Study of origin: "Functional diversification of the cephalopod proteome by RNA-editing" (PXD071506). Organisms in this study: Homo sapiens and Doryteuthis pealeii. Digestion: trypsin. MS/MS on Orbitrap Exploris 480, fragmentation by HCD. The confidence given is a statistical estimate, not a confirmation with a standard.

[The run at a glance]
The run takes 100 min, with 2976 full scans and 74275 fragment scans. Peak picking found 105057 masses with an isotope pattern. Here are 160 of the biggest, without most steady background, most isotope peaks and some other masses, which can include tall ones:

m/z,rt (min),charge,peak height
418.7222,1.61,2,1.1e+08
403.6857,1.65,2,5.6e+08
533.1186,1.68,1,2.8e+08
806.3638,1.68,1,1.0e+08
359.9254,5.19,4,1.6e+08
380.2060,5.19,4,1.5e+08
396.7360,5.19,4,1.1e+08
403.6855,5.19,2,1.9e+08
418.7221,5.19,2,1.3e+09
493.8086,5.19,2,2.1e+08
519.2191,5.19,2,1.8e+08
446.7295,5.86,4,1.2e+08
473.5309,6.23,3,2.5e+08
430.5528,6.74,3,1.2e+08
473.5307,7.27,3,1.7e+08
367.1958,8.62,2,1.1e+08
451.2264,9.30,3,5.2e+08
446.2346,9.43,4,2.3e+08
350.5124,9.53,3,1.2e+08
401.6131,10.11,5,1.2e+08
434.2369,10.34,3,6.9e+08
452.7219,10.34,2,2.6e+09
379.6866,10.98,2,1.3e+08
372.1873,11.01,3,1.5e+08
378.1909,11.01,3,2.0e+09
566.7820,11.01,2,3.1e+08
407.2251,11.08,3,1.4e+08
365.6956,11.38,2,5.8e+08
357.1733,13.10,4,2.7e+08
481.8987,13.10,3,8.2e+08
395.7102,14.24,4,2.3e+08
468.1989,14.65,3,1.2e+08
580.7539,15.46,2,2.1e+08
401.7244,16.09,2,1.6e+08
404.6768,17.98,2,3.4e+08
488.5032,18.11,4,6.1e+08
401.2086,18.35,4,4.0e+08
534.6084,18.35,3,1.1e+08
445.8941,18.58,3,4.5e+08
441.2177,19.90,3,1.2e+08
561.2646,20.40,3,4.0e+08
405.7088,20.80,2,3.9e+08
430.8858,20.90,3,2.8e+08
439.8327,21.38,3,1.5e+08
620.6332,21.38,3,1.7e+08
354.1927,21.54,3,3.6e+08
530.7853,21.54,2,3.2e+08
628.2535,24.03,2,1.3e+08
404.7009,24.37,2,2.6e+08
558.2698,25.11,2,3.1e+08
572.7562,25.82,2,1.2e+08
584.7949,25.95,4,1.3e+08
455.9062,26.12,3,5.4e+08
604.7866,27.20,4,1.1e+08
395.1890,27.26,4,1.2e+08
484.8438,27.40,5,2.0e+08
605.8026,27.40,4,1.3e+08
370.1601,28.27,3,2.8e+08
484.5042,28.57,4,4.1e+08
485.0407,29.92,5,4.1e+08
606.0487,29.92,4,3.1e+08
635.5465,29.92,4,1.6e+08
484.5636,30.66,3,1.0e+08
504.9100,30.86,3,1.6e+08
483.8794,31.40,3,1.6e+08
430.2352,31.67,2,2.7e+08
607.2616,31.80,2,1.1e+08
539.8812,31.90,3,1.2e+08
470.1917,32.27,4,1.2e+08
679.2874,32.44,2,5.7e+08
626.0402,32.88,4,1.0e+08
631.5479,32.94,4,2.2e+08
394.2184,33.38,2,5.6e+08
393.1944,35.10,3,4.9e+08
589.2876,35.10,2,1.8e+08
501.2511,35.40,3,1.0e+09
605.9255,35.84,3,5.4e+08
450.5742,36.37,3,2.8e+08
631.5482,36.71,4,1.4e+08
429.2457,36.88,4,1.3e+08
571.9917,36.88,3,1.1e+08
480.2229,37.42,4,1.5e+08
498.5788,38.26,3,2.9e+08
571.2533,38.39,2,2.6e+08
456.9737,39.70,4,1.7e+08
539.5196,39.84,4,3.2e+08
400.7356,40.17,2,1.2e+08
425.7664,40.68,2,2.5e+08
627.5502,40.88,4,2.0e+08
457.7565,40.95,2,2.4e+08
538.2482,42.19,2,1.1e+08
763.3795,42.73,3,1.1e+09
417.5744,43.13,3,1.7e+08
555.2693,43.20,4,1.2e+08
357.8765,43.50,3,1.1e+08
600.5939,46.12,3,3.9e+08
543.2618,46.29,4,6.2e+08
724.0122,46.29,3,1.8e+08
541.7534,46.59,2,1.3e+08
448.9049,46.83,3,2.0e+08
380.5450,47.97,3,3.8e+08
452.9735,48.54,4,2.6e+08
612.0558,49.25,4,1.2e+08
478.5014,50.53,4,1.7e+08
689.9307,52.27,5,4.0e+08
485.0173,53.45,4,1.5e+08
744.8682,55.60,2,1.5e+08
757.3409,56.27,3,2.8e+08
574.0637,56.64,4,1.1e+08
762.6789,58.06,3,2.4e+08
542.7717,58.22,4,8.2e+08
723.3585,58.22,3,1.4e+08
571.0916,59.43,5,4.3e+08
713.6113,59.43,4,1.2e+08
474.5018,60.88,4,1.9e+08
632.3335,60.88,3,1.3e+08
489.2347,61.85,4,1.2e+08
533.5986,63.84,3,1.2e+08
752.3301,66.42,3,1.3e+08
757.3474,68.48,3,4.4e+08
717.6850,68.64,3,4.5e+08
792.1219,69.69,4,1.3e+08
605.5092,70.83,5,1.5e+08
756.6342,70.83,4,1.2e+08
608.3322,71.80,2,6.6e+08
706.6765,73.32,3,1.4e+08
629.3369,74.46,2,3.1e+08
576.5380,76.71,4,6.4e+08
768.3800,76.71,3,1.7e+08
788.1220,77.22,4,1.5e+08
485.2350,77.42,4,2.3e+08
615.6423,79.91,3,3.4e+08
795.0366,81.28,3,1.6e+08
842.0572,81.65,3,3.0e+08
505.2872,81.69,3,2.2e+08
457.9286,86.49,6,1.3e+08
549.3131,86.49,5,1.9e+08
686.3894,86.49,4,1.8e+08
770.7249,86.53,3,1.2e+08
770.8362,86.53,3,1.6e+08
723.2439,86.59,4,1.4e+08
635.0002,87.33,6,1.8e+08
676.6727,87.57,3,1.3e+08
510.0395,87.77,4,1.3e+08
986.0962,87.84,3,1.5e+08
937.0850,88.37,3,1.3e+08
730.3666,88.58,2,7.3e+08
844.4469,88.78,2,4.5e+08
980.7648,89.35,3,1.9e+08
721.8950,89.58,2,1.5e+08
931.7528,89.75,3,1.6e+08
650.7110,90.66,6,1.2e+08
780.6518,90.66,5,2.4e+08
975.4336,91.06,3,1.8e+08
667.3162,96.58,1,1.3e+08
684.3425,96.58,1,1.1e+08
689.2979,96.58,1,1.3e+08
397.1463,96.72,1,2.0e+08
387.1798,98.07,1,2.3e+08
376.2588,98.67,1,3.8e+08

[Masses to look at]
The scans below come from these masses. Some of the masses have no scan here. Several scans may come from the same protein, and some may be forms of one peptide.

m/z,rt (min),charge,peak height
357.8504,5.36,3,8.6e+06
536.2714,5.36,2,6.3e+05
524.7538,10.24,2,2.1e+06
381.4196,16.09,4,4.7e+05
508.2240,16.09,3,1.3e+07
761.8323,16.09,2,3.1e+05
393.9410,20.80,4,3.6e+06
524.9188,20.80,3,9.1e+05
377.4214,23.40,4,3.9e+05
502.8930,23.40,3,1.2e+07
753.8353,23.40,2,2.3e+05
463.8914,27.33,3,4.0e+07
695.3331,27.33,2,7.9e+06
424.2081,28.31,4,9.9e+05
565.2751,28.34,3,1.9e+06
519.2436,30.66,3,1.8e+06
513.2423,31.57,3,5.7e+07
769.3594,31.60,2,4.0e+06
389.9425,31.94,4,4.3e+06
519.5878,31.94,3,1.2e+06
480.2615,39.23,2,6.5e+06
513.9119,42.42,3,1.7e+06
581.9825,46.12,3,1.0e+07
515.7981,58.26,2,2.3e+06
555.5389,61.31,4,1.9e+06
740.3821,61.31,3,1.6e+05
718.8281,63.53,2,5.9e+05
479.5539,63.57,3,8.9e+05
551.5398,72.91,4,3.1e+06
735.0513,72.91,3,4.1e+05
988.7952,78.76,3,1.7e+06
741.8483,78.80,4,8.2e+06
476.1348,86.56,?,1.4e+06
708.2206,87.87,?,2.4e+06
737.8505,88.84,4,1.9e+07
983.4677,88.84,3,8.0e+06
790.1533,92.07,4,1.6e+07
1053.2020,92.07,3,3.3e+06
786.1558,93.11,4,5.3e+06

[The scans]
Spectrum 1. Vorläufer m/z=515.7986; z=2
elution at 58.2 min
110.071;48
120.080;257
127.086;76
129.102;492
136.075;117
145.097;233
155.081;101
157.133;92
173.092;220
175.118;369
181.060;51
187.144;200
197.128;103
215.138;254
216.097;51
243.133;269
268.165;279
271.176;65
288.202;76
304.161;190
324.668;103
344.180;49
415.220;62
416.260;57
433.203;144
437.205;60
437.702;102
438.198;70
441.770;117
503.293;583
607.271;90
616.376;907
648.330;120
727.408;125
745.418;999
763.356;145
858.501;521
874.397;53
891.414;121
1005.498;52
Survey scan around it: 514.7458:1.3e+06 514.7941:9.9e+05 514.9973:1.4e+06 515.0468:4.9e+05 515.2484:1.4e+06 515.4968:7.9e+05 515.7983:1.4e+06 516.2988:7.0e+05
Ions assigned: y6 at 745.418 | y5 at 616.376 | y4 at 503.293 | y7 at 858.501 | y1 at 175.118 | b3-H2O at 268.165 | int LE at 243.133 | int TL at 215.138 | a2 at 145.097 | b2 at 173.092 | int TL-CO at 187.144 | y6-H2O at 727.408 | int TL-H2O at 197.128 | b2-H2O at 155.081 | y2 at 288.202 | y2-NH3 at 271.176 | b4 at 415.220 | y3 at 416.260 | int SQ at 216.097 | int TLE at 344.180
Putative peptide: ATLEISQIR
Conf.: confident

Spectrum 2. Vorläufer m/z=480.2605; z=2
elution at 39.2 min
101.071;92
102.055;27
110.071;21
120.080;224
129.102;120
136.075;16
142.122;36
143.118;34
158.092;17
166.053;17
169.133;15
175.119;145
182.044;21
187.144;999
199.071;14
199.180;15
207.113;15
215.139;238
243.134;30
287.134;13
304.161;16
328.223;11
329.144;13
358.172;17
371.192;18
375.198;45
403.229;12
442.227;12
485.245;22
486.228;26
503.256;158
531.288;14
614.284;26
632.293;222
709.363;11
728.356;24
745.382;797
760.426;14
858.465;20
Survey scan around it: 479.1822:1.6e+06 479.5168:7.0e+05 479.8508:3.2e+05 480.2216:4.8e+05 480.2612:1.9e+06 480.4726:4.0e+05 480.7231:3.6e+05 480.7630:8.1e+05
Ions assigned: a2 at 187.144 | y6 at 745.382 | b2 at 215.139 | y5 at 632.293 | y4 at 503.256 | y1 at 175.119 | immonium Q at 101.071 | y3 at 375.198 | int LE at 243.134 | immonium E at 102.055 | y5-H2O at 614.284 | y4-NH3 at 486.228 | y6-NH3 at 728.356 | y4-H2O at 485.245 | y7 at 858.465 | int LEQ at 371.192 | y1-NH3 at 158.092 | y3-NH3 at 358.172 | y2 at 304.161 | y2-NH3 at 287.134 | int EQA at 329.144 | int LEQA at 442.227 | b3 at 328.223
Putative peptide: TILEQAER
Conf.: confident

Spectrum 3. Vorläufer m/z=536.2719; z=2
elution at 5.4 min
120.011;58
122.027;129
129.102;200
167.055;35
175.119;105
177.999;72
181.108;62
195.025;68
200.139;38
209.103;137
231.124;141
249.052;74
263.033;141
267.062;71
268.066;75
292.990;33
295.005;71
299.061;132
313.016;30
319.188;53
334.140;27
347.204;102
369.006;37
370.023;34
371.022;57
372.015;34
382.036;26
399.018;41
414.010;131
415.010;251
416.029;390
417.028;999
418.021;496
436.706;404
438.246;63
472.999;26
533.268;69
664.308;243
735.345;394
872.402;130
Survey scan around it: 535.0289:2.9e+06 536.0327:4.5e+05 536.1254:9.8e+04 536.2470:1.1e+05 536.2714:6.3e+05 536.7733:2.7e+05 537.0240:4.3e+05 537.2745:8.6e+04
Ions assigned: y8++ at 436.706 | y7 at 735.345 | y6 at 664.308 | y8 at 872.402 | y1 at 175.119 | y3 at 347.204 | y5 at 533.268 | b3-H2O at 319.188 | b2 at 200.139
Putative peptide: AKHAMADATR
Conf.: confident

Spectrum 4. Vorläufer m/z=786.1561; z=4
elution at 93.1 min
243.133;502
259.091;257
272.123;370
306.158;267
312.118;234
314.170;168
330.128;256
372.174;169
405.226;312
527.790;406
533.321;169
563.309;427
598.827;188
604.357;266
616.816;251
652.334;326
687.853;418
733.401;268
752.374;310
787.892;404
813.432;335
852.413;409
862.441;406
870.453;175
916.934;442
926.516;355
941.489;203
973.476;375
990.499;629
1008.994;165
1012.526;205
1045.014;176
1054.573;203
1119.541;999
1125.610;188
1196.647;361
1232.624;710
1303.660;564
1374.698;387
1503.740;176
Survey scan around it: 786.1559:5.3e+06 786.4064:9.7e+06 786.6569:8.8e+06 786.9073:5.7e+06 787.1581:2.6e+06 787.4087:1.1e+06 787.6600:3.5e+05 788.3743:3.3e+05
Ions assigned: y9 at 1119.541 | y10 at 1232.624 | y8 at 990.499 | y11 at 1303.660 | int LE at 243.133 | y16++ at 916.934 | b10++ at 563.309 | y12++ at 687.853 | y15++ at 852.413 | y7 at 862.441 | b9++ at 527.790 | y14++ at 787.892 | y12 at 1374.698 | y17++ at 973.476 | int AEA at 272.123 | b11 at 1196.647 | b8 at 926.516 | b7 at 813.432 | y11++ at 652.334 | y3 at 405.226 | y13++ at 752.374 | y6 at 733.401 | y2 at 306.158 | y5 at 604.357 | int EE at 259.091 | int EEA at 330.128 | y10++ at 616.816 | int EEA-H2O at 312.118 | b9 at 1054.573 | b11++ at 598.827 | b10 at 1125.610 | y13 at 1503.740 | y4 at 533.321 | int EEL at 372.174 | int ALE at 314.170 | y18++ at 1008.994
Putative peptide: LALEKEELQAALEEAEAALEQEEAKVMR
Conf.: confident

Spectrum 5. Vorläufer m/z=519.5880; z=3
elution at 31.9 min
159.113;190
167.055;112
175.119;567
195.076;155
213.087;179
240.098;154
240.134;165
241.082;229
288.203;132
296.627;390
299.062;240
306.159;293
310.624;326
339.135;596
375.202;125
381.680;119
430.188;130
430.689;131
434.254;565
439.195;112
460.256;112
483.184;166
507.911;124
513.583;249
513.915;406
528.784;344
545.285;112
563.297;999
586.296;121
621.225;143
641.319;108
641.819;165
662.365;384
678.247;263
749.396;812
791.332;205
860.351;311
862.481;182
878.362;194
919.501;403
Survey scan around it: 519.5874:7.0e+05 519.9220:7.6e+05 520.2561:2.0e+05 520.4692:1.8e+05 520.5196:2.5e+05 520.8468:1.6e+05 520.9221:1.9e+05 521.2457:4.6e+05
Ions assigned: y4 at 563.297 | y6 at 749.396 | b6-H2O++ at 339.135 | y1 at 175.119 | y3 at 434.254 | parent-NH3+++ at 513.915 | y8 at 919.501 | y5 at 662.365 | y9++ at 528.784 | b5-H2O++ at 310.624 | y2 at 306.159 | b6-NH3 at 678.247 | parent-H2O+++ at 513.583 | b2-NH3 at 241.082 | b7-NH3 at 791.332 | b8-NH3 at 878.362 | y7 at 862.481 | b4-H2O at 483.184 | y11-NH3++ at 641.819 | b2-H2O at 240.098 | b5-NH3 at 621.225 | y6++ at 375.202 | y10++ at 586.296 | b8-H2O++ at 439.195 | y8++ at 460.256 | y4-H2O at 545.285 | y11-H2O++ at 641.319
Putative peptide: QEQDHGLSVEKMR
Conf.: confident

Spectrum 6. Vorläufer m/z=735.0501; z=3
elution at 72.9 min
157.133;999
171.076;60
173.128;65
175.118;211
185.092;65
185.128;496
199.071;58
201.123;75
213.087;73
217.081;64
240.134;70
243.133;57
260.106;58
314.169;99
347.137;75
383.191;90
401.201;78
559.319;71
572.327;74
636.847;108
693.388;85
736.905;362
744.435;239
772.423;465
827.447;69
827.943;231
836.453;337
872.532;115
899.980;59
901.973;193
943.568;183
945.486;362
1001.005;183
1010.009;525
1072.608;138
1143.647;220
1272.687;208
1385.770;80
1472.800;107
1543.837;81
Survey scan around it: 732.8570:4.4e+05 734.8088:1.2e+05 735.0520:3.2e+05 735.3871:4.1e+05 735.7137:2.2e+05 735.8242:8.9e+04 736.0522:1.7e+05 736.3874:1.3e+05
Ions assigned: a2 at 157.133 | y19++ at 1010.009 | b2 at 185.128 | y15++ at 772.423 | y14++ at 736.905 | y18++ at 945.486 | y16++ at 836.453 | y7 at 744.435 | y16-NH3++ at 827.943 | y11 at 1143.647 | y1 at 175.118 | y12 at 1272.687 | y17++ at 901.973 | y19-H2O++ at 1001.005 | y9 at 943.568 | y10 at 1072.608 | y8 at 872.532 | y12++ at 636.847 | y14 at 1472.800 | b3 at 314.169 | b4-H2O at 383.191 | y13++ at 693.388 | y15 at 1543.837 | y13 at 1385.770 | b4 at 401.201 | int SMQ at 347.137 | int SL at 201.123 | y11++ at 572.327 | y5 at 559.319 | y16-H2O++ at 827.447 | int SL-CO at 173.128 | int ES at 217.081 | int MQ at 260.106 | int ES-H2O at 199.071 | int IE at 243.133
Putative peptide: AIESMQASLEAEAKGKAEALR
Conf.: confident

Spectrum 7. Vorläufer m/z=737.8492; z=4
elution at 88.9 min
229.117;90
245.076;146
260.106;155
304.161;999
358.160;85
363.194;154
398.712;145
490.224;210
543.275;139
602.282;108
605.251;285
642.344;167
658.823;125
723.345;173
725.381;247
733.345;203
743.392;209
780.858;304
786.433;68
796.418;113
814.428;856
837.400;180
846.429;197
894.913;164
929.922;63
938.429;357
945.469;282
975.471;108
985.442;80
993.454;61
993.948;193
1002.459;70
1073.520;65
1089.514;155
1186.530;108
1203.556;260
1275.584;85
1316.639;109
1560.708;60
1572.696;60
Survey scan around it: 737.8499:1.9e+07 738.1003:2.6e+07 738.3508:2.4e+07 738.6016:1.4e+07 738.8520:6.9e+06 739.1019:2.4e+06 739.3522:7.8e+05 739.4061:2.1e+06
Ions assigned: y2 at 304.161 | b8 at 814.428 | y16++ at 938.429 | y13++ at 780.858 | y5 at 605.251 | b9 at 945.469 | y10 at 1203.556 | b7-H2O at 725.381 | y4 at 490.224 | b7 at 743.392 | y6 at 733.345 | y7 at 846.429 | y17-NH3++ at 993.948 | y14++ at 837.400 | y12++ at 723.345 | b6 at 642.344 | y15++ at 894.913 | int MQ at 260.106 | y9 at 1089.514 | b7-H2O++ at 363.194 | int DE at 245.076 | b8-H2O++ at 398.712 | b5 at 543.275 | y11++ at 658.823 | b8-H2O at 796.418 | y11 at 1316.639 | y10++ at 602.282 | y10-NH3 at 1186.530 | y8 at 975.471 | int DL at 229.117 | b12 at 1275.584 | int LDE at 358.160 | y17++ at 1002.459 | a8 at 786.433 | b10 at 1073.520 | y16-NH3++ at 929.922 | y17-H2O++ at 993.454 | y13 at 1560.708
Putative peptide: KLEGDVTAMQSDLDELNNELKDADER
Conf.: confident

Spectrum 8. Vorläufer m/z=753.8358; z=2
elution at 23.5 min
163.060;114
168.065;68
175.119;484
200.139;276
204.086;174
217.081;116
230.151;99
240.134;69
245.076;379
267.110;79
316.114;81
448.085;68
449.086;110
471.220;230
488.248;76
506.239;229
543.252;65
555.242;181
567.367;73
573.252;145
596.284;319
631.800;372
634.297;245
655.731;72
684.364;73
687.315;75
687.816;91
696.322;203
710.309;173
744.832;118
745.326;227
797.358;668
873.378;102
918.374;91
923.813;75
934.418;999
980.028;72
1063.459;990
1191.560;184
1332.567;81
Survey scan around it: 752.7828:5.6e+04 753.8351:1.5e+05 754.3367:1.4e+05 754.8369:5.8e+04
Ions assigned: y7 at 934.418 | y8 at 1063.459 | y6 at 797.358 | y1 at 175.119 | b2 at 245.076 | y10++ at 631.800 | y9++ at 596.284 | int AK at 200.139 | y5 at 634.297 | y4 at 506.239 | parent-NH3++ at 745.326 | y11++ at 696.322 | y9 at 1191.560 | b5-H2O at 555.242 | b6 at 710.309 | b5 at 573.252 | parent-H2O++ at 744.832 | a2 at 217.081 | b7 at 873.378 | y11-NH3++ at 687.816 | b3 at 316.114 | int EH at 267.110 | y11-H2O++ at 687.315
Putative peptide: DEAKEHYQMAER
Conf.: confident

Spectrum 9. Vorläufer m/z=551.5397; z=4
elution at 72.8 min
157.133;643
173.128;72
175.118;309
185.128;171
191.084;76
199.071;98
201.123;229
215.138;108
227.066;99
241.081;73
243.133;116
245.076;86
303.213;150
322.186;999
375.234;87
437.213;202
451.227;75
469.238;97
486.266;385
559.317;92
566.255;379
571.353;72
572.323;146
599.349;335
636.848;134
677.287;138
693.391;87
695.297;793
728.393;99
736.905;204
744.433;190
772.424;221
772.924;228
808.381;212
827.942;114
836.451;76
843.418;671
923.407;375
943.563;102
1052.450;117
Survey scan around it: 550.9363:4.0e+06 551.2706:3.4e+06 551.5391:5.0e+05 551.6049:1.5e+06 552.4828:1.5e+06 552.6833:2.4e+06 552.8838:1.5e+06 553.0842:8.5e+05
The same neutral mass as scan 6, in a different charge state and at about the same time. Recurring here: scan 6's y7, y9, y11++, y12++, y13++, y14++, y15++ and y16++.
Ions assigned: a2 at 157.133 | y1 at 175.118 | y15++ iso1 at 772.924 | y15++ at 772.424 | y14++ at 736.905 | y7 at 744.433 | b2 at 185.128 | y11++ at 572.323 | y12++ at 636.848 | y16-NH3++ at 827.942 | y9 at 943.563 | y14-NH3++ at 728.393 | y5 at 559.317 | y13++ at 693.391 | y16++ at 836.451
Putative peptide: AIESMQASLEAEAKGKAEALR
Conf.: confident

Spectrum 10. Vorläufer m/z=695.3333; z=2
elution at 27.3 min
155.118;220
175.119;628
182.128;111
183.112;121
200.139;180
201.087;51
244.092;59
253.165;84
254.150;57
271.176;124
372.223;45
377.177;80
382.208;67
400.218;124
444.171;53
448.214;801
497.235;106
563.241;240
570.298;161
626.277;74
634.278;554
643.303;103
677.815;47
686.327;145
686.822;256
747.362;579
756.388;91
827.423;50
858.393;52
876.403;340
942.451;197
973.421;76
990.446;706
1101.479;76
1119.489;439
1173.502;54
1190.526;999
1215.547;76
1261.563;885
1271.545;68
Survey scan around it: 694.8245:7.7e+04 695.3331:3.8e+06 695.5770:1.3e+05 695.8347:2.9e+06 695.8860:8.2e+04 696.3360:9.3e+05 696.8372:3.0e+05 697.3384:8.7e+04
Ions assigned: y11 at 1190.526 | y12 at 1261.563 | y4 at 448.214 | y9 at 990.446 | y1 at 175.119 | y7 at 747.362 | y6 at 634.278 | y10 at 1119.489 | y8 at 876.403 | parent-NH3++ at 686.822 | y5 at 563.241 | b9 at 942.451 | b2 at 200.139 | parent-H2O++ at 686.327 | b3 at 271.176 | b4 at 400.218 | b2-NH3 at 183.112 | b2-H2O at 182.128 | b5-NH3 at 497.235 | b6 at 643.303 | b7 at 756.388 | b3-H2O at 253.165 | y3 at 377.177 | y10-H2O at 1101.479 | y9-NH3 at 973.421 | b12 at 1215.547 | b6-NH3 at 626.277 | b4-H2O at 382.208 | int EN at 244.092 | b3-NH3 at 254.150 | y11-NH3 at 1173.502 | int AENE at 444.171 | y8-H2O at 858.393 | int AE at 201.087 | b8 at 827.423 | a4 at 372.223
Putative peptide: KAAENELADASDR
Conf.: confident

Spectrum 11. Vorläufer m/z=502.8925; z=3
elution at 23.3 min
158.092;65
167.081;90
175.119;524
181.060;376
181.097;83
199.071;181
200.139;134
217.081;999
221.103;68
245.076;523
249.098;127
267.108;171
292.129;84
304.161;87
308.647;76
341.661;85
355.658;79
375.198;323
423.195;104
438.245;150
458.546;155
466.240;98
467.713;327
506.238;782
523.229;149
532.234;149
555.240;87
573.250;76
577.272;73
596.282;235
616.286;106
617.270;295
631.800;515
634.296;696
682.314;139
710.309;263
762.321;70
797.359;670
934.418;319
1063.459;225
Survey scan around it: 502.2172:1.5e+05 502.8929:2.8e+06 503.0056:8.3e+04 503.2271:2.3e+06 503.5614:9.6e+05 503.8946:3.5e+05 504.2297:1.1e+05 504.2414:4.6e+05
The same neutral mass as scan 8, at another charge and at about the same time. Recurring here: scan 8's y1, y4, y5, y6, y7, y8, y9++ and y10++.
Ions assigned: a2 at 217.081 | y4 at 506.238 | y5 at 634.296 | y6 at 797.359 | y1 at 175.119 | b2 at 245.076 | y10++ at 631.800 | y7++ at 467.713 | y3 at 375.198 | y7 at 934.418 | y5-NH3 at 617.270 | b6 at 710.309 | y9++ at 596.282 | y8 at 1063.459 | int EH at 267.108 | y8-H2O++ at 523.229 | y8++ at 532.234 | a6 at 682.314 | int AK at 200.139 | int EH-H2O at 249.098 | y5-H2O at 616.286 | int AKEH at 466.240 | y2 at 304.161 | b5-H2O at 555.240 | int YQ at 292.129 | b6++ at 355.658 | y5-H2O++ at 308.647 | b5 at 573.250 | y1-NH3 at 158.092
Putative peptide: DEAKEHYQMAER
Conf.: confident

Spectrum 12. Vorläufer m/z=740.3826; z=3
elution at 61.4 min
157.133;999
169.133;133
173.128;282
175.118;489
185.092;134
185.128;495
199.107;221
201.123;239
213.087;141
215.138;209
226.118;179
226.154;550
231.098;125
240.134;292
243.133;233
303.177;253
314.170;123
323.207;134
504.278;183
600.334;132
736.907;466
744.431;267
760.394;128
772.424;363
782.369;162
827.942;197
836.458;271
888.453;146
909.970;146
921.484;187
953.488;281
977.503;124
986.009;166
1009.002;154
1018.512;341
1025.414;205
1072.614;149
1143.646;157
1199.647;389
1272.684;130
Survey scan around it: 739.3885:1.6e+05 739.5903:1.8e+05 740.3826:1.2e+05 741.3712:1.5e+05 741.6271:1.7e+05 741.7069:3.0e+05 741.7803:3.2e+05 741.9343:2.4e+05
Against scan 9, this peptide measures about 16.00 Da heavier. Shared peaks include scan 9's b2, y1, y7, y14++, y15++ and y16++.
Ions assigned: a2 at 157.133 | b2 at 185.128 | y1 at 175.118 | y14++ at 736.907 | y15++ at 772.424 | int SL-CO at 173.128 | y18++ at 953.488 | y16++ at 836.458 | y7 at 744.431 | int SL at 201.123 | int IE at 243.133 | int IE-CO at 215.138 | y16-NH3++ at 827.942 | y18-CH4SO++ at 921.484 | y11 at 1143.646 | y19-H2O++ at 1009.002 | y10 at 1072.614 | y17++ at 909.970 | y12 at 1272.684 | b3 at 314.170
Putative peptide: AIESM[+15.9949]QASLEAEAKGKAEALR
Conf.: confident

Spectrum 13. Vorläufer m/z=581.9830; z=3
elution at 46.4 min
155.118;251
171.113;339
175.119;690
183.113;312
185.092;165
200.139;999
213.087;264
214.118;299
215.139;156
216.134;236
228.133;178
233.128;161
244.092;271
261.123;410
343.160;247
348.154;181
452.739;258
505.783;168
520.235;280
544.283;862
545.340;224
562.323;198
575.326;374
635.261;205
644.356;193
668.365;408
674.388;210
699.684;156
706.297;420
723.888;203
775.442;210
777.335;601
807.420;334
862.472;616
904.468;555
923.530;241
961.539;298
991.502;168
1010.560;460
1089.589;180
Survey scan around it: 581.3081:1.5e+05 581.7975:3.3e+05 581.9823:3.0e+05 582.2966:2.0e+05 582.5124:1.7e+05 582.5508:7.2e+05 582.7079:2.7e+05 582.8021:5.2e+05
Ions assigned: y1 at 175.119 | y8 at 862.472 | y5 at 575.326 | b2 at 214.118 | y9 at 961.539 | b3 at 343.160 | y7 at 775.442 | y6 at 674.388 | y10 at 1089.589
Putative peptide: VNELQAQVSTVGSQKR
Conf.: confident

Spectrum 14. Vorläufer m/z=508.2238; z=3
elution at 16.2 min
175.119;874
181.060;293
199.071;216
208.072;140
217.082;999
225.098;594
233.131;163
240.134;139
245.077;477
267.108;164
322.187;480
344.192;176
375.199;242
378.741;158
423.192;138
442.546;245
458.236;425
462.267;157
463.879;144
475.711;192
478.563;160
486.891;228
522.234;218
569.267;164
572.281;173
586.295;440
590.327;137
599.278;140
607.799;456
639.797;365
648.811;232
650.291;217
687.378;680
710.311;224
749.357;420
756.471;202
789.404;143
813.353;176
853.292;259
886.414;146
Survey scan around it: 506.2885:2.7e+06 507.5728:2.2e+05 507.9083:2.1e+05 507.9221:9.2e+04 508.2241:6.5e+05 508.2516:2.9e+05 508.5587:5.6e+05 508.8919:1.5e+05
Compared with scan 8, this peptide measures about 15.99 Da heavier. Recurring here: that scan's b2, b6 and y1. Moved by the same mass, divided by the ion's charge: scan 8's y4 to 522.234, y5 to 650.291, y6 to 813.353, y10++ to 639.797.
Ions assigned: a2 at 217.082 | y1 at 175.119 | b2 at 245.077 | y10-CH4SO++ at 607.799 | y5-CH4SO at 586.295 | y4-CH4SO at 458.236 | y6-CH4SO at 749.357 | y10++ at 639.797 | y3 at 375.199 | parent-CH4SO+++ at 486.891 | b6 at 710.311 | y4 at 522.234 | y5 at 650.291 | y7++ at 475.711 | y6 at 813.353 | y7-CH4SO at 886.414
Putative peptide: DEAKEHYQM[+15.9949]AER
Conf.: confident

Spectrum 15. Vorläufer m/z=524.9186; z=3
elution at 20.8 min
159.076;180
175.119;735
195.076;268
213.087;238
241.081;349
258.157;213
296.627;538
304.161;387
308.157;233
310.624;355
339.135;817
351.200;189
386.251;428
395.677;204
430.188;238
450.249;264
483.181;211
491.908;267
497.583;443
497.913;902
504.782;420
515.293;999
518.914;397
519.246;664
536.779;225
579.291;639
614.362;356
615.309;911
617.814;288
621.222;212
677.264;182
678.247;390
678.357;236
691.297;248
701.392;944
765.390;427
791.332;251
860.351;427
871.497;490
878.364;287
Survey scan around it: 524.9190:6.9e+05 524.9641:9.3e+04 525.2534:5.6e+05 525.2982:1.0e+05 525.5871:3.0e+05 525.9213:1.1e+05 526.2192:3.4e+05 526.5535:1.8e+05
Compared with scan 5, this peptide measures about 15.99 Da heavier. Recurring here: that scan's y1. Shifted by that mass, divided by the ion's charge: scan 5's y3 to 450.249, y4 to 579.291, y5 to 678.357, y6 to 765.390, y9++ to 536.779.
Ions assigned: y4-CH4SO at 515.293 | y6-CH4SO at 701.392 | b6-H2O++ at 339.135 | y1 at 175.119 | parent-NH3+++ at 519.246 | y4 at 579.291 | y8-CH4SO at 871.497 | y3-CH4SO at 386.251 | y6 at 765.390 | y9-CH4SO++ at 504.782 | parent-H2O+++ at 518.914 | b6-NH3 at 678.247 | y5-CH4SO at 614.362 | b5-H2O++ at 310.624 | b2-NH3 at 241.081 | b8-NH3 at 878.364 | y3 at 450.249 | b7-NH3 at 791.332 | b12-NH3++ at 691.297 | y5 at 678.357 | y9++ at 536.779 | y2-CH4SO at 258.157 | b5-NH3 at 621.222 | b4-H2O at 483.181 | b7-H2O++ at 395.677 | b6-H2O at 677.264
Putative peptide: QEQDHGLSVEKM[+15.9949]R
Conf.: confident

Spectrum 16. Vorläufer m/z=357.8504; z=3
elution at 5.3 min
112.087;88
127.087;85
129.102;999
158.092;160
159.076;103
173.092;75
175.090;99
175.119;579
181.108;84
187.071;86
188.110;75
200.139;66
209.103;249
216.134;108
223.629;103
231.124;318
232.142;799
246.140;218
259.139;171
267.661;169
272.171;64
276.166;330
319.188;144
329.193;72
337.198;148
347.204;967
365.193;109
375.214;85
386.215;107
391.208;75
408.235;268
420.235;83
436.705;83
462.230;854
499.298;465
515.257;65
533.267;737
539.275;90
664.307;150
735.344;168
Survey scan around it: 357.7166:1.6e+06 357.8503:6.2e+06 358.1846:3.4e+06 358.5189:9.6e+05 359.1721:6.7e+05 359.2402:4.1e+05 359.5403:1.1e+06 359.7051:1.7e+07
The same neutral mass as scan 3, in a different charge state and at about the same time. Shared peaks include scan 3's b2, y1, y3, y5, y6, y7 and y8++.
Ions assigned: y3 at 347.204 | y4 at 462.230 | y5 at 533.267 | y1 at 175.119 | y2 at 276.166 | b4 at 408.235 | int HA at 209.103 | y2-NH3 at 259.139 | y7 at 735.344 | y1-NH3 at 158.092 | y6 at 664.307 | b3 at 337.198 | b3-H2O at 319.188 | int AD-CO at 159.076 | b5 at 539.275 | immonium R-NH3 at 112.087 | int AD at 187.071 | int HA-CO at 181.108 | y8++ at 436.705 | b4-NH3 at 391.208 | int AT at 173.092 | y3-H2O at 329.193 | b2 at 200.139 | y5-H2O at 515.257
Putative peptide: AKHAMADATR
Conf.: confident

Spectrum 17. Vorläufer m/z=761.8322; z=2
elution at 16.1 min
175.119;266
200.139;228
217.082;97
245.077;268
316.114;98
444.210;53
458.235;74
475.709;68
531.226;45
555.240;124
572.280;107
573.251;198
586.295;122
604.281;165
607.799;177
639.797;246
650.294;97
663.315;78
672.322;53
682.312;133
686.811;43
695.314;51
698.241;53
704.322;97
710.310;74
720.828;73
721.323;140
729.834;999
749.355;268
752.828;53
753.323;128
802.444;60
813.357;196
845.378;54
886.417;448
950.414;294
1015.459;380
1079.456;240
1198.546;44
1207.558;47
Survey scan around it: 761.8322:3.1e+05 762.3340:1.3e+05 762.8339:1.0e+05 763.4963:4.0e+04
Same neutral mass as scan 14, in a different charge state and at about the same time. Recurring here: that scan's b2, b6, y1, y5, y6, y7++ and y10++.
Ions assigned: parent-CH4SO++ at 729.834 | y7-CH4SO at 886.417 | y8-CH4SO at 1015.459 | y7 at 950.414 | b2 at 245.077 | y6-CH4SO at 749.355 | y1 at 175.119 | y10++ at 639.797 | y8 at 1079.456 | int AK at 200.139 | b5 at 573.251 | y6 at 813.357 | y10-CH4SO++ at 607.799 | y9++ at 604.281 | a6 at 682.312 | parent-NH3++ at 753.323 | b5-H2O at 555.240 | y5-CH4SO at 586.295 | y9-CH4SO++ at 572.280 | b3 at 316.114 | y5 at 650.294 | y11++ at 704.322 | a2 at 217.082 | y4-CH4SO at 458.235 | b6 at 710.310 | y7++ at 475.709 | parent-H2O++ at 752.828 | y11-CH4SO++ at 672.322 | b4 at 444.210 | y11-H2O++ at 695.314 | y9 at 1207.558 | y8-H2O++ at 531.226
Putative peptide: DEAKEHYQM[+15.9949]AER
Conf.: confident

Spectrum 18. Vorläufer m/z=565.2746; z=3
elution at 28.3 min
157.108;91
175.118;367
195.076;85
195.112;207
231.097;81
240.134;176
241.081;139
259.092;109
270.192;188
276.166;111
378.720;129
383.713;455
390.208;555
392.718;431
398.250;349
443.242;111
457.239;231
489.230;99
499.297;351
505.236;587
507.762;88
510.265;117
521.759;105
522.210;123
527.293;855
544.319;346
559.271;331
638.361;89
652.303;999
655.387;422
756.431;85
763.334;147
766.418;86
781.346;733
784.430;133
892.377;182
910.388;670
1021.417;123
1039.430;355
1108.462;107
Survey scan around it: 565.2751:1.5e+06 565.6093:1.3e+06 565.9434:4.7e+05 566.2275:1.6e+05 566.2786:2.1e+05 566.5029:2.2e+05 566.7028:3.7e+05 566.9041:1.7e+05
Ions assigned: y5 at 652.303 | b4 at 527.293 | y6 at 781.346 | y7 at 910.388 | y4 at 505.236 | y3 at 390.208 | b6-H2O++ at 383.713 | b6++ at 392.718 | b5 at 655.387 | y1 at 175.118 | y8 at 1039.430 | a4 at 499.297 | b3 at 398.250 | parent-H2O+++ at 559.271 | b7++ at 457.239 | b2 at 270.192 | y7-H2O at 892.377 | y6-H2O at 763.334 | int EE-H2O at 241.081 | b6 at 784.430 | y8-H2O at 1021.417 | b4-NH3 at 510.265 | y2 at 276.166 | int EE at 259.092 | b8++ at 521.759 | y1-H2O at 157.108 | b5-NH3 at 638.361 | b6-H2O at 766.418 | a6 at 756.431 | int EE-CO at 231.097
Putative peptide: RLQEKEEEFDNTR
Conf.: confident

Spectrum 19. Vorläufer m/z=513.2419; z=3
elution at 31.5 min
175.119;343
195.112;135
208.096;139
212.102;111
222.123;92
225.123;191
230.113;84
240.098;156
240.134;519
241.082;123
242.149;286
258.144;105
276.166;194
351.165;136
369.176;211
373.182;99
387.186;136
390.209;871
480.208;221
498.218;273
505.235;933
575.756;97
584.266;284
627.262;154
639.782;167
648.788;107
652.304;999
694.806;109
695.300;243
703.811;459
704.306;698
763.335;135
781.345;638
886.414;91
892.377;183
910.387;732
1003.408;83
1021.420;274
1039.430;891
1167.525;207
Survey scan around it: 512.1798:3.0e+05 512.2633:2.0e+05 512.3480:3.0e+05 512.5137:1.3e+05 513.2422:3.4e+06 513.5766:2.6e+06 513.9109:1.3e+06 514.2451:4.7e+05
Against scan 18, the neutral mass is about 156.10 Da lighter. The peaks in common include that scan's y1, y2, y3, y4, y5, y6, y7 and y8. Moved by the same mass: scan 18's b3 to 242.149 (b2 here).
Ions assigned: y5 at 652.304 | y4 at 505.235 | y8 at 1039.430 | y3 at 390.209 | y7 at 910.387 | y11-NH3++ at 704.306 | y6 at 781.345 | int EK-H2O at 240.134 | y11-H2O++ at 703.811 | y1 at 175.119 | b2 at 242.149 | y9++ at 584.266 | y8-H2O at 1021.420 | int EKE-H2O at 369.176 | y9 at 1167.525 | y2 at 276.166 | b2-NH3 at 225.123 | y7-H2O at 892.377 | y10-H2O++ at 639.782 | int EKE at 387.186 | y6-H2O at 763.335 | y10++ at 648.788 | int EK at 258.144 | y3-NH3 at 373.182 | y9-NH3++ at 575.756 | b7 at 886.414
Putative peptide: LQEKEEEFDNTR
Conf.: confident

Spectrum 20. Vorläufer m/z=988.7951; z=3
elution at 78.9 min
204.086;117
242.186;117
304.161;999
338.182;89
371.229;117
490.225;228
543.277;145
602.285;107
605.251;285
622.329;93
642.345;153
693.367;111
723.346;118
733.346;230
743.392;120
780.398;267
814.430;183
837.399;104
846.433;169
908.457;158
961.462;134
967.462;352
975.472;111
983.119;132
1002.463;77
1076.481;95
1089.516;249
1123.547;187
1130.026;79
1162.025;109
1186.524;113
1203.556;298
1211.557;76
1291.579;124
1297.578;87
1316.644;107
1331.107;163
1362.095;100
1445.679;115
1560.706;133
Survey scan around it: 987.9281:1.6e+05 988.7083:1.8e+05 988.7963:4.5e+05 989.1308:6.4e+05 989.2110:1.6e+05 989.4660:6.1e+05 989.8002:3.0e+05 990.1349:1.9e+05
Relative to scan 7, this peptide measures about 16.00 Da heavier. The peaks in common include scan 7's y8, y10, y10++, y11, y12++, y13, y14++ and y17++. Moved by the same mass: scan 7's b9 to 961.462, b10 to 1089.516, b12 to 1291.579.
Ions assigned: y2 at 304.161 | parent-CH4SO+++ at 967.462 | y10 at 1203.556 | y5 at 605.251 | b10 at 1089.516 | y6 at 733.346 | y4 at 490.225 | b8 at 814.430 | y7 at 846.433 | b24++ at 1331.107 | b6 at 642.345 | b5 at 543.277 | b9 at 961.462 | y13 at 1560.706 | parent-NH3+++ at 983.119 | b12 at 1291.579 | b7 at 743.392 | y12++ at 723.346 | b3 at 371.229 | b2 at 242.186 | y12 at 1445.679 | y10-NH3 at 1186.524 | y8 at 975.472 | y20++ at 1162.025 | y11 at 1316.644 | y10++ at 602.285 | y14++ at 837.399 | y24++ at 1362.095 | y23++ at 1297.578 | y20-CH4SO++ at 1130.026 | y17++ at 1002.463 | y21++ at 1211.557
Putative peptide: KLEGDVTAM[+15.9949]QSDLDELNNELKDADER
Conf.: confident

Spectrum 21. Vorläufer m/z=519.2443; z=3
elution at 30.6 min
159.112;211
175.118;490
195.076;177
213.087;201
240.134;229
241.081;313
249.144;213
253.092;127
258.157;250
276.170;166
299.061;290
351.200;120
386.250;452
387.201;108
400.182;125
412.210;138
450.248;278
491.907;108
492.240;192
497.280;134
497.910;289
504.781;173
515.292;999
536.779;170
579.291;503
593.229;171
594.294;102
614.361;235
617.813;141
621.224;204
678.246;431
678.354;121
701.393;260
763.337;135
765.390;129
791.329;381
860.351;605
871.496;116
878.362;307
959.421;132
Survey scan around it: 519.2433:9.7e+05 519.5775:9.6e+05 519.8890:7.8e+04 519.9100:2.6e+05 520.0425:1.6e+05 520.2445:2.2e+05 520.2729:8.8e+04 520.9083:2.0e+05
Relative to scan 15, the neutral mass is about 17.02 Da lighter. Shared peaks include scan 15's y1, y3, y4, y5, y6 and y9++.
Ions assigned: y4-CH4SO at 515.292 | b8-H2O at 860.351 | y4 at 579.291 | y1 at 175.118 | y3-CH4SO at 386.250 | b6 at 678.246 | b7 at 791.329 | b2 at 241.081 | b8 at 878.362 | parent-CH4SO+++ at 497.910 | y3 at 450.248 | y6-CH4SO at 701.393 | y2-CH4SO at 258.157 | y5-CH4SO at 614.361 | b5 at 621.224 | a2 at 213.087 | y9-CH4SO++ at 504.781 | a5 at 593.229 | y9++ at 536.779 | a7 at 763.337 | b9-H2O at 959.421 | y6 at 765.390 | int DH at 253.092 | y5 at 678.354 | y8-CH4SO at 871.496 | y10++ at 594.294
Putative peptide: [-17.0265]-QEQDHGLSVEKM[+15.9949]R
Conf.: confident

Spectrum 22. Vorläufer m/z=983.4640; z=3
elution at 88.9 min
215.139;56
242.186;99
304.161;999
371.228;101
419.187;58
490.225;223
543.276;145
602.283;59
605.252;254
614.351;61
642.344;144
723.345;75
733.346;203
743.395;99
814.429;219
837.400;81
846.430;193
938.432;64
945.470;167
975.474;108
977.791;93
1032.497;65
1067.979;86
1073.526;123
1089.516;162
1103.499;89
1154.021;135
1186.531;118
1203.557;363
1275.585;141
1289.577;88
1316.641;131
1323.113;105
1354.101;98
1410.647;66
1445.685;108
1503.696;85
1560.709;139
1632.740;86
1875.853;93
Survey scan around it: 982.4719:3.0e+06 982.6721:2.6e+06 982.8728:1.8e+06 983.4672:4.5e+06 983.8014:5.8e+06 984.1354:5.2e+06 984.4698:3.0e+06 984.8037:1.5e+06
Same neutral mass as scan 7, at another charge and at about the same time. The peaks in common include scan 7's y9, y10, y10++, y11, y12++, y13, y14++ and y16++.
Ions assigned: y2 at 304.161 | y10 at 1203.557 | y5 at 605.252 | y4 at 490.225 | b8 at 814.429 | y6 at 733.346 | y7 at 846.430 | b9 at 945.470 | y9 at 1089.516 | b5 at 543.276 | b6 at 642.344 | b12 at 1275.585 | y13 at 1560.709 | y20++ at 1154.021 | y11 at 1316.641 | b10 at 1073.526 | y10-NH3 at 1186.531 | y8 at 975.474 | y12 at 1445.685 | b24++ at 1323.113 | b3 at 371.228 | b2 at 242.186 | b7 at 743.395 | y24++ at 1354.101 | parent-NH3+++ at 977.791 | y16 at 1875.853 | y19++ at 1103.499 | y23++ at 1289.577 | b15 at 1632.740 | y18++ at 1067.979 | b14 at 1503.696 | y14++ at 837.400 | y12++ at 723.345 | y25++ at 1410.647 | y16++ at 938.432 | a6 at 614.351 | y10++ at 602.283 | y3 at 419.187
Putative peptide: KLEGDVTAMQSDLDELNNELKDADER
Conf.: confident

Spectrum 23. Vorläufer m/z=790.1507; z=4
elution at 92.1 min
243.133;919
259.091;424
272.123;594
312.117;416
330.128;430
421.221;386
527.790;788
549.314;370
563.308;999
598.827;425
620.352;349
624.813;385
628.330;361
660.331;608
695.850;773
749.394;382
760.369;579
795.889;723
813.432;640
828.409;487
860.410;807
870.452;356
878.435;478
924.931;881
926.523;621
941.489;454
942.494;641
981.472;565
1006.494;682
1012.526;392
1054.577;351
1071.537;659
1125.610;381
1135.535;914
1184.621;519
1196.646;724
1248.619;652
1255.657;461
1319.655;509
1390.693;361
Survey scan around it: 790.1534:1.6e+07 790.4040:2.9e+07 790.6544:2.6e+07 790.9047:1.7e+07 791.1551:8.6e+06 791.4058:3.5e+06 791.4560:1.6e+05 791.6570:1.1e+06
Relative to scan 4, the neutral mass is about 15.98 Da heavier. Shared peaks include scan 4's b7, b8, b9, b9++, b10, b10++, b11 and b11++. Shifted by that mass: scan 4's y6 to 749.394, y7 to 878.435, y8 to 1006.494, y9 to 1135.535, y10 to 1248.619.
Ions assigned: b10++ at 563.308 | int LE at 243.133 | y9 at 1135.535 | y16++ at 924.931 | y15++ at 860.410 | b9++ at 527.790 | y12++ at 695.850 | b11 at 1196.646 | y14++ at 795.889 | y8 at 1006.494 | y9-CH4SO at 1071.537 | y10 at 1248.619 | y8-CH4SO at 942.494 | b7 at 813.432 | b8 at 926.523 | y11++ at 660.331 | int AEA at 272.123 | y13++ at 760.369 | y17++ at 981.472 | y10-CH4SO at 1184.621 | y11 at 1319.655 | y15-CH4SO++ at 828.409 | y7 at 878.435 | y11-CH4SO at 1255.657 | int EEA at 330.128 | b11++ at 598.827 | int EE at 259.091 | int EEA-H2O at 312.117 | y3 at 421.221 | y10++ at 624.813 | y6 at 749.394 | b10 at 1125.610 | y4 at 549.314 | y11-CH4SO++ at 628.330 | y12 at 1390.693 | b9 at 1054.577 | y5 at 620.352
Putative peptide: LALEKEELQAALEEAEAALEQEEAKVM[+15.9949]R
Conf.: confident

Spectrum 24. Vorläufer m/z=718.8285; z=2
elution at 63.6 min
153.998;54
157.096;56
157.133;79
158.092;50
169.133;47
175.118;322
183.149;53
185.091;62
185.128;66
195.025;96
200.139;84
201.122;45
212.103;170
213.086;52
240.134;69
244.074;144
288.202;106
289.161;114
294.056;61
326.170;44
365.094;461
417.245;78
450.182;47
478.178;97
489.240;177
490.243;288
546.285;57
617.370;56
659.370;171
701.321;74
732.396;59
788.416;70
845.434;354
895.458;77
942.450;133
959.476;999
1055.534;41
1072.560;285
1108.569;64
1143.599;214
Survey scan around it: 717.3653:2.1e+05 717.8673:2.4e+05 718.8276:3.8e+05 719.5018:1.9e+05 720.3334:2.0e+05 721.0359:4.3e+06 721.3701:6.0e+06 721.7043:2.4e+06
Ions assigned: y8 at 959.476 | b3 at 365.094 | y7 at 845.434 | y1 at 175.118 | y9 at 1072.560 | y10 at 1143.599 | y5 at 659.370 | y8-NH3 at 942.450 | y2 at 288.202 | b4 at 478.178 | a1 at 195.025 | int AI-CO at 157.133 | y3 at 417.245 | y6 at 788.416 | int AI at 185.128 | b2 at 294.056 | y4 at 546.285 | y1-NH3 at 158.092 | a4 at 450.182 | y9-NH3 at 1055.534
Putative peptide: C[+119.0041]AAINGELEELR
Conf.: fairly confident

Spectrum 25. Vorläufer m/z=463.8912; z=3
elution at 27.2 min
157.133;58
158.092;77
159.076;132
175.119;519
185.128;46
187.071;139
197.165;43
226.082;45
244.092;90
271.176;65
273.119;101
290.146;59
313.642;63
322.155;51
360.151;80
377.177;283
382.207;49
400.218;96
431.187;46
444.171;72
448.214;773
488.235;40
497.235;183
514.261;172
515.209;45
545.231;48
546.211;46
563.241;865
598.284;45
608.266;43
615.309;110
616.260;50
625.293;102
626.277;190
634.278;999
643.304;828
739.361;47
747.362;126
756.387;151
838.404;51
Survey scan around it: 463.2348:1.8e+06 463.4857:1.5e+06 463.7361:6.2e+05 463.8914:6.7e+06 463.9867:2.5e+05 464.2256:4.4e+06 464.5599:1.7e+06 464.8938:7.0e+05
The same neutral mass as scan 10, in a different charge state and at about the same time. Shared peaks include that scan's b6, b7, y1, y3, y4, y5, y6 and y7.
Ions assigned: y6 at 634.278 | y5 at 563.241 | b6 at 643.304 | y4 at 448.214 | y1 at 175.119 | y3 at 377.177 | b6-NH3 at 626.277 | b5-NH3 at 497.235 | b5 at 514.261 | b7 at 756.387 | int AD at 187.071 | int AS at 159.076 | y7 at 747.362 | a6 at 615.309 | b6-H2O at 625.293 | y2-NH3 at 273.119 | b4 at 400.218 | int EN at 244.092 | y3-NH3 at 360.151 | y1-NH3 at 158.092 | int AENE at 444.171 | b3 at 271.176 | b6-NH3++ at 313.642 | y2 at 290.146 | int LA-CO at 157.133 | b6++ at 322.155 | b4-H2O at 382.207 | y5-H2O at 545.231 | b7-NH3 at 739.361 | y5-NH3 at 546.211 | int LA at 185.128 | y4-NH3 at 431.187 | int EN-H2O at 226.082
Putative peptide: KAAENELADASDR
Conf.: confident

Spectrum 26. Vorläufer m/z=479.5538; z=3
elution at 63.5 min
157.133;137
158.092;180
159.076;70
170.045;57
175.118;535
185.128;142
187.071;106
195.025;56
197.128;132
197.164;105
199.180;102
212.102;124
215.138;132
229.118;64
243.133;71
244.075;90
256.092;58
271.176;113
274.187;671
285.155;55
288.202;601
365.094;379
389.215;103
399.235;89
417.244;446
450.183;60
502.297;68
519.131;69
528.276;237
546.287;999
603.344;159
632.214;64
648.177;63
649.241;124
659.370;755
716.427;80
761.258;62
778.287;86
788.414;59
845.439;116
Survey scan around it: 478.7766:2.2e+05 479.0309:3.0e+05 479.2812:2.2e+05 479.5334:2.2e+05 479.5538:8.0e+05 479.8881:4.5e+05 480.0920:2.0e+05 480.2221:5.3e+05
Same neutral mass as scan 24, at another charge and at about the same time. Shared peaks include scan 24's b3, y1, y2, y3, y4, y5, y6 and y7.
Ions assigned: y4 at 546.287 | y5 at 659.370 | y2 at 288.202 | y1 at 175.118 | y3 at 417.244 | b3 at 365.094 | y4-H2O at 528.276 | y1-NH3 at 158.092 | int AI at 185.128 | int AI-CO at 157.133 | int EL-CO at 215.138 | b6 at 649.241 | y7 at 845.439 | y2-NH3 at 271.176 | int GE at 187.071 | y3-H2O at 399.235 | b7 at 778.287 | int EL at 243.133 | int GE-CO at 159.076 | b6-NH3 at 632.214 | b7-NH3 at 761.258 | y6 at 788.414 | a1 at 195.025 | int ING at 285.155
Putative peptide: C[+119.0041]AAINGELEELR
Conf.: fairly confident

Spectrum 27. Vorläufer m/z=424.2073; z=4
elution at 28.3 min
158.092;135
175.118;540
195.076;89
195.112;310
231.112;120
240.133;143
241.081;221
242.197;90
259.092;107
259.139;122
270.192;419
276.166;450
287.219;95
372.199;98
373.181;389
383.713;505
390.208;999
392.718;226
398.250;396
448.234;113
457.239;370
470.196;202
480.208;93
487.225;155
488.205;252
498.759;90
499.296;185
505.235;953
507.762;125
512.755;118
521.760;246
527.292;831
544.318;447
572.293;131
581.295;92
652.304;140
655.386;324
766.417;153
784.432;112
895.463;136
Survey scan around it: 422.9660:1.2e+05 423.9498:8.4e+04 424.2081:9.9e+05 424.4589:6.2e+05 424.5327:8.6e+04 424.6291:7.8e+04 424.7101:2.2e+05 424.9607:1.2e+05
Same neutral mass as scan 18, at another charge and at about the same time. Shared peaks include that scan's b6++, b7++, b8++, y1, y2, y3, y4 and y5.
Ions assigned: y3 at 390.208 | y4 at 505.235 | b4 at 527.292 | y1 at 175.118 | b6-H2O++ at 383.713 | y2 at 276.166 | b2 at 270.192 | b3 at 398.250 | y3-NH3 at 373.181 | b7++ at 457.239 | b5 at 655.386 | y4-NH3 at 488.205 | b8++ at 521.760 | b6++ at 392.718 | int EE-H2O at 241.081 | a4 at 499.296 | y4-H2O at 487.225 | b6-H2O at 766.417 | y5 at 652.304 | b7-H2O at 895.463 | y1-NH3 at 158.092 | y2-NH3 at 259.139 | b8-H2O++ at 512.755 | b7-H2O++ at 448.234 | b6 at 784.432 | int EE at 259.092 | y3-H2O at 372.199 | a2 at 242.197
Putative peptide: RLQEKEEEFDNTR
Conf.: confident

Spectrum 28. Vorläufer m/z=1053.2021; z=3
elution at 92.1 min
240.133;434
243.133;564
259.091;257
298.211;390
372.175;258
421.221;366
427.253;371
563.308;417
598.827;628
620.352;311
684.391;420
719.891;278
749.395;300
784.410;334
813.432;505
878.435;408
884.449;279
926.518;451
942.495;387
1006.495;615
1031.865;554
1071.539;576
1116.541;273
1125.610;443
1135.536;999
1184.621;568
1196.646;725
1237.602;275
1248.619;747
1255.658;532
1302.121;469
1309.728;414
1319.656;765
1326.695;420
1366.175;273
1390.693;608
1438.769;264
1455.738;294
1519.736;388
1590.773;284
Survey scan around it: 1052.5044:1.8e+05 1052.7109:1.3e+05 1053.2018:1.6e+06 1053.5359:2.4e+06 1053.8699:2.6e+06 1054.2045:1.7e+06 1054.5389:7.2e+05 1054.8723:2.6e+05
Same neutral mass as scan 23, in a different charge state and at about the same time. The peaks in common include that scan's y5, y6, y7, y8, y9, y10, y11 and y12.
Ions assigned: y9 at 1135.536 | y11 at 1319.656 | y10 at 1248.619 | b11 at 1196.646 | b11++ at 598.827 | y8 at 1006.495 | y12 at 1390.693 | y9-CH4SO at 1071.539 | y10-CH4SO at 1184.621 | int LE at 243.133 | parent-CH4SO+++ at 1031.865 | y11-CH4SO at 1255.658 | b7 at 813.432 | y23++ at 1302.121 | b8 at 926.518 | b10 at 1125.610 | b6 at 684.391 | y12-CH4SO at 1326.695 | b10++ at 563.308 | b12 at 1309.728 | y7 at 878.435 | b3 at 298.211 | y13 at 1519.736 | y8-CH4SO at 942.495 | b4 at 427.253 | y3 at 421.221 | b14++ at 784.410 | y5 at 620.352 | y6 at 749.395 | y13-CH4SO at 1455.738 | y14 at 1590.773 | b16++ at 884.449 | b13++ at 719.891 | y22++ at 1237.602 | y20++ at 1116.541 | y24++ at 1366.175 | b13 at 1438.769 | int EEL at 372.175 | int EE at 259.091
Putative peptide: LALEKEELQAALEEAEAALEQEEAKVM[+15.9949]R
Conf.: confident

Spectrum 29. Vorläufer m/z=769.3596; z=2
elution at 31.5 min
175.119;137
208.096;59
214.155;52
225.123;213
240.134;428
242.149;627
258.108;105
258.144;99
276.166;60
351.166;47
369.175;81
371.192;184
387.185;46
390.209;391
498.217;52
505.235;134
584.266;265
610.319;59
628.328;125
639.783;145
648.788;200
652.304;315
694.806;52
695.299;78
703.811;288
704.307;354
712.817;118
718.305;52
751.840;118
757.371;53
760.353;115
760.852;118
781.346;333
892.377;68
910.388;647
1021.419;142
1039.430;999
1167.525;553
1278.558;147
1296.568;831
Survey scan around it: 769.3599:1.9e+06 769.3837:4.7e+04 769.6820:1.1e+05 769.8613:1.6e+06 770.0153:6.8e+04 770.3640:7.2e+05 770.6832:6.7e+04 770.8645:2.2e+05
Same neutral mass as scan 19, in a different charge state and at about the same time. Recurring here: that scan's y4, y5, y6, y7, y8, y9, y9++ and y10++.
Ions assigned: y8 at 1039.430 | y10 at 1296.568 | y7 at 910.388 | b2 at 242.149 | y9 at 1167.525 | int EK-H2O at 240.134 | y3 at 390.209 | y11-NH3++ at 704.307 | y6 at 781.346 | y5 at 652.304 | y11-H2O++ at 703.811 | y9++ at 584.266 | b2-NH3 at 225.123 | y10++ at 648.788 | b3 at 371.192 | y10-H2O at 1278.558 | y10-H2O++ at 639.783 | y8-H2O at 1021.419 | y1 at 175.119 | y4 at 505.235 | b5 at 628.328 | y11++ at 712.817 | parent-NH3++ at 760.852 | parent-H2O++ at 760.353 | int QE at 258.108 | int EK at 258.144 | int EKE-H2O at 369.175 | y7-H2O at 892.377 | y2 at 276.166 | b5-H2O at 610.319 | b6 at 757.371 | a2 at 214.155 | int EKE at 387.185
Putative peptide: LQEKEEEFDNTR
Conf.: confident

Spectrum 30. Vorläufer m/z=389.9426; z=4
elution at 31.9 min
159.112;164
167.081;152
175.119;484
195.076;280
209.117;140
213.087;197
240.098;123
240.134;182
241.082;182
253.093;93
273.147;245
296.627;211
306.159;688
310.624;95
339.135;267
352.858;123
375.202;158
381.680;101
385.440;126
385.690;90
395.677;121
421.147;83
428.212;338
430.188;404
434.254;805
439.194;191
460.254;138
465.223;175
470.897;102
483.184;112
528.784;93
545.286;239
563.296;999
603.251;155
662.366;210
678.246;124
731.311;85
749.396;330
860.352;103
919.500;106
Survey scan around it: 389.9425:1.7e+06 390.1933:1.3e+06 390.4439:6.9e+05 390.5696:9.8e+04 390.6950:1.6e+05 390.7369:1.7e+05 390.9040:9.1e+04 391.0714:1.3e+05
Same neutral mass as scan 5, at another charge and at about the same time. Shared peaks include scan 5's y3, y4, y5, y6, y6++, y8, y8++ and y9++.
Ions assigned: y4 at 563.296 | y3 at 434.254 | y2 at 306.159 | y1 at 175.119 | y6 at 749.396 | b6-H2O++ at 339.135 | y4-H2O++ at 273.147 | y4-H2O at 545.286 | y5 at 662.366 | b8-H2O++ at 439.194 | b2-NH3 at 241.082 | y6++ at 375.202 | y3-NH3++ at 209.117 | y8++ at 460.254 | parent-H2O++++ at 385.440 | b6-NH3 at 678.246 | b2-H2O at 240.098 | y9+++ at 352.858 | b7-H2O++ at 395.677 | b4-H2O at 483.184 | y8 at 919.500 | b5-H2O++ at 310.624 | int DH at 253.093 | y9++ at 528.784 | parent-NH3++++ at 385.690
Putative peptide: QEQDHGLSVEKMR
Conf.: confident

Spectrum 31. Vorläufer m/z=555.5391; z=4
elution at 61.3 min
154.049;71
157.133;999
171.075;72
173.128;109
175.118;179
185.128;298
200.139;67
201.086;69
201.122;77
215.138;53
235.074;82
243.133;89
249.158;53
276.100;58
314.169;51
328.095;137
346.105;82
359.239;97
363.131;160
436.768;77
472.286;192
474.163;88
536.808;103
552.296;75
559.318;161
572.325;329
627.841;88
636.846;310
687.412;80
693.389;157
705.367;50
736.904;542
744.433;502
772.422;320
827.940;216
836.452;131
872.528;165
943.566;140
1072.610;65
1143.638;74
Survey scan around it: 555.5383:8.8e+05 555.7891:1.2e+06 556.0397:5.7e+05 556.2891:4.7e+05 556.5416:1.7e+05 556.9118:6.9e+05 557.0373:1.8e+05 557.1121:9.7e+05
The same neutral mass as scan 12, at another charge and at about the same time. Shared peaks include scan 12's b3, y1, y7, y10, y11, y14++, y15++ and y16++.
Ions assigned: a2 at 157.133 | y14++ at 736.904 | y7 at 744.433 | y11++ at 572.325 | y15++ at 772.422 | y12++ at 636.846 | b2 at 185.128 | y16-NH3++ at 827.940 | y9++ at 472.286 | y1 at 175.118 | y8 at 872.528 | y5 at 559.318 | int SM[+15.9949]Q at 363.131 | y13++ at 693.389 | y9 at 943.566 | y16++ at 836.452 | int SL-CO at 173.128 | y10++ at 536.808 | y3 at 359.239 | int IE at 243.133 | y12-H2O++ at 627.841 | int SM[+15.9949] at 235.074 | y6 at 687.412 | y8++ at 436.768 | int SL at 201.122 | y11 at 1143.638 | int EA at 201.086 | int AK at 200.139 | y10 at 1072.610 | int M[+15.9949]Q at 276.100 | int IE-CO at 215.138 | b3 at 314.169
Putative peptide: AIESM[+15.9949]QASLEAEAKGKAEALR
Conf.: confident

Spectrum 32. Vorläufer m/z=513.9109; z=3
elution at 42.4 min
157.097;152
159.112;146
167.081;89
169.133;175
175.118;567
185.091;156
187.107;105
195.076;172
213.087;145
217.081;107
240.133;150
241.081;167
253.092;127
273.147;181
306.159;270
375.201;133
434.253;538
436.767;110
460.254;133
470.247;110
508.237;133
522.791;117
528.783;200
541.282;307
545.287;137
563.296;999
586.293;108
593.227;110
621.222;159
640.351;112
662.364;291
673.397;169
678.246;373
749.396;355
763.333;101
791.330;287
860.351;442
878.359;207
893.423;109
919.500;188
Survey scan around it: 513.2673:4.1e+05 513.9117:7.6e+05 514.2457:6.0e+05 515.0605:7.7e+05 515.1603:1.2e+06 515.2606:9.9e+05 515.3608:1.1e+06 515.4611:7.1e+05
Against scan 21, this peptide measures about 16.00 Da lighter. The peaks in common include scan 21's b2, b5, b6, b7, b8 and y1. Shifted by that mass, divided by the ion's charge: that scan's y3 to 434.253, y4 to 563.296, y5 to 662.364, y6 to 749.396, y9++ to 528.783.
Ions assigned: y4 at 563.296 | y1 at 175.118 | y3 at 434.253 | b8-H2O at 860.351 | b6 at 678.246 | y6 at 749.396 | y5 at 662.364 | b7 at 791.330 | y2 at 306.159 | b8 at 878.359 | y9++ at 528.783 | y8 at 919.500 | y4-H2O++ at 273.147 | b2 at 241.081 | b5 at 621.222 | int SV-CO at 159.112 | a2 at 213.087 | y4-H2O at 545.287 | y6++ at 375.201 | y8++ at 460.254 | parent-NH3+++ at 508.237 | int DH at 253.092 | a5 at 593.227 | y10++ at 586.293 | int SV at 187.107 | a7 at 763.333
Putative peptide: [-17.0265]-QEQDHGLSVEKMR
Conf.: confident

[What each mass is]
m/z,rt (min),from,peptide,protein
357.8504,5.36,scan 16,AKHAMADATR,MYH
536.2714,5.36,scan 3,AKHAMADATR,MYH
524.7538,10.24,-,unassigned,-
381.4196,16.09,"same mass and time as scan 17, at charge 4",DEAKEHYQM[+15.9949]AER,MYH
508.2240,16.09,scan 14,DEAKEHYQM[+15.9949]AER,MYH
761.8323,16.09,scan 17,DEAKEHYQM[+15.9949]AER,MYH
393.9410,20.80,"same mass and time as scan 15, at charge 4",QEQDHGLSVEKM[+15.9949]R,MYH
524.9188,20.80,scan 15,QEQDHGLSVEKM[+15.9949]R,MYH
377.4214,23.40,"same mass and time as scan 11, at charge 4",DEAKEHYQMAER,MYH
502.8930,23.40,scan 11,DEAKEHYQMAER,MYH
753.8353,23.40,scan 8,DEAKEHYQMAER,MYH
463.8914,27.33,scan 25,KAAENELADASDR,MYH
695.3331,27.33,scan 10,KAAENELADASDR,MYH
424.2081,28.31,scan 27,RLQEKEEEFDNTR,MYH
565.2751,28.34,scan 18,RLQEKEEEFDNTR,MYH
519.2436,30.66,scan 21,[-17.0265]-QEQDHGLSVEKM[+15.9949]R,MYH
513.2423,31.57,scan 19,LQEKEEEFDNTR,MYH
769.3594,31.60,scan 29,LQEKEEEFDNTR,MYH
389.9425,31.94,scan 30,QEQDHGLSVEKMR,MYH
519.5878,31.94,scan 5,QEQDHGLSVEKMR,MYH
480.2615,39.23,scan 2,TILEQAER,MYH
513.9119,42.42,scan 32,[-17.0265]-QEQDHGLSVEKMR,MYH
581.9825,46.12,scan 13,VNELQAQVSTVGSQKR,MYH
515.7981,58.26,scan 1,ATLEISQIR,MYH
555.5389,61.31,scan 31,AIESM[+15.9949]QASLEAEAKGKAEALR,MYH
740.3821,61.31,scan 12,AIESM[+15.9949]QASLEAEAKGKAEALR,MYH
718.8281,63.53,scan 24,C[+119.0041]AAINGELEELR,MYH
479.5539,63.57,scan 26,C[+119.0041]AAINGELEELR,MYH
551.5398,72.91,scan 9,AIESMQASLEAEAKGKAEALR,MYH
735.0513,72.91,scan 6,AIESMQASLEAEAKGKAEALR,MYH
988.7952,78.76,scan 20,KLEGDVTAM[+15.9949]QSDLDELNNELKDADER,MYH
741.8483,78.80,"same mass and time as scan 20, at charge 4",KLEGDVTAM[+15.9949]QSDLDELNNELKDADER,MYH
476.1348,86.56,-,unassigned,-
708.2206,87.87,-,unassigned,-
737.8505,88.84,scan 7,KLEGDVTAMQSDLDELNNELKDADER,MYH
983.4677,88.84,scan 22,KLEGDVTAMQSDLDELNNELKDADER,MYH
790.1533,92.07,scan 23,LALEKEELQAALEEAEAALEQEEAKVM[+15.9949]R,MYH
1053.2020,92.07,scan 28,LALEKEELQAALEEAEAALEQEEAKVM[+15.9949]R,MYH
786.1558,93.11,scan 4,LALEKEELQAALEEAEAALEQEEAKVMR,MYH

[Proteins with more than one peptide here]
- Scans 1, 2, 3, 4, 5, 6, 7, 8, 9, 10, 11, 12, 13, 14, 15, 16, 17, 18, 19, 20, 21, 22, 23, 24, 25, 26, 27, 28, 29, 30, 31 and 32: 13 peptides of Myosin heavy chain isoform C (MYH, G4V4Y8, Doryteuthis pealeii). These scans cover residues 1533-1569, 1575-1587, 1593-1613, 1665-1676, 1678-1697, 1700-1764 and 1771-1783 of its 1948 residues.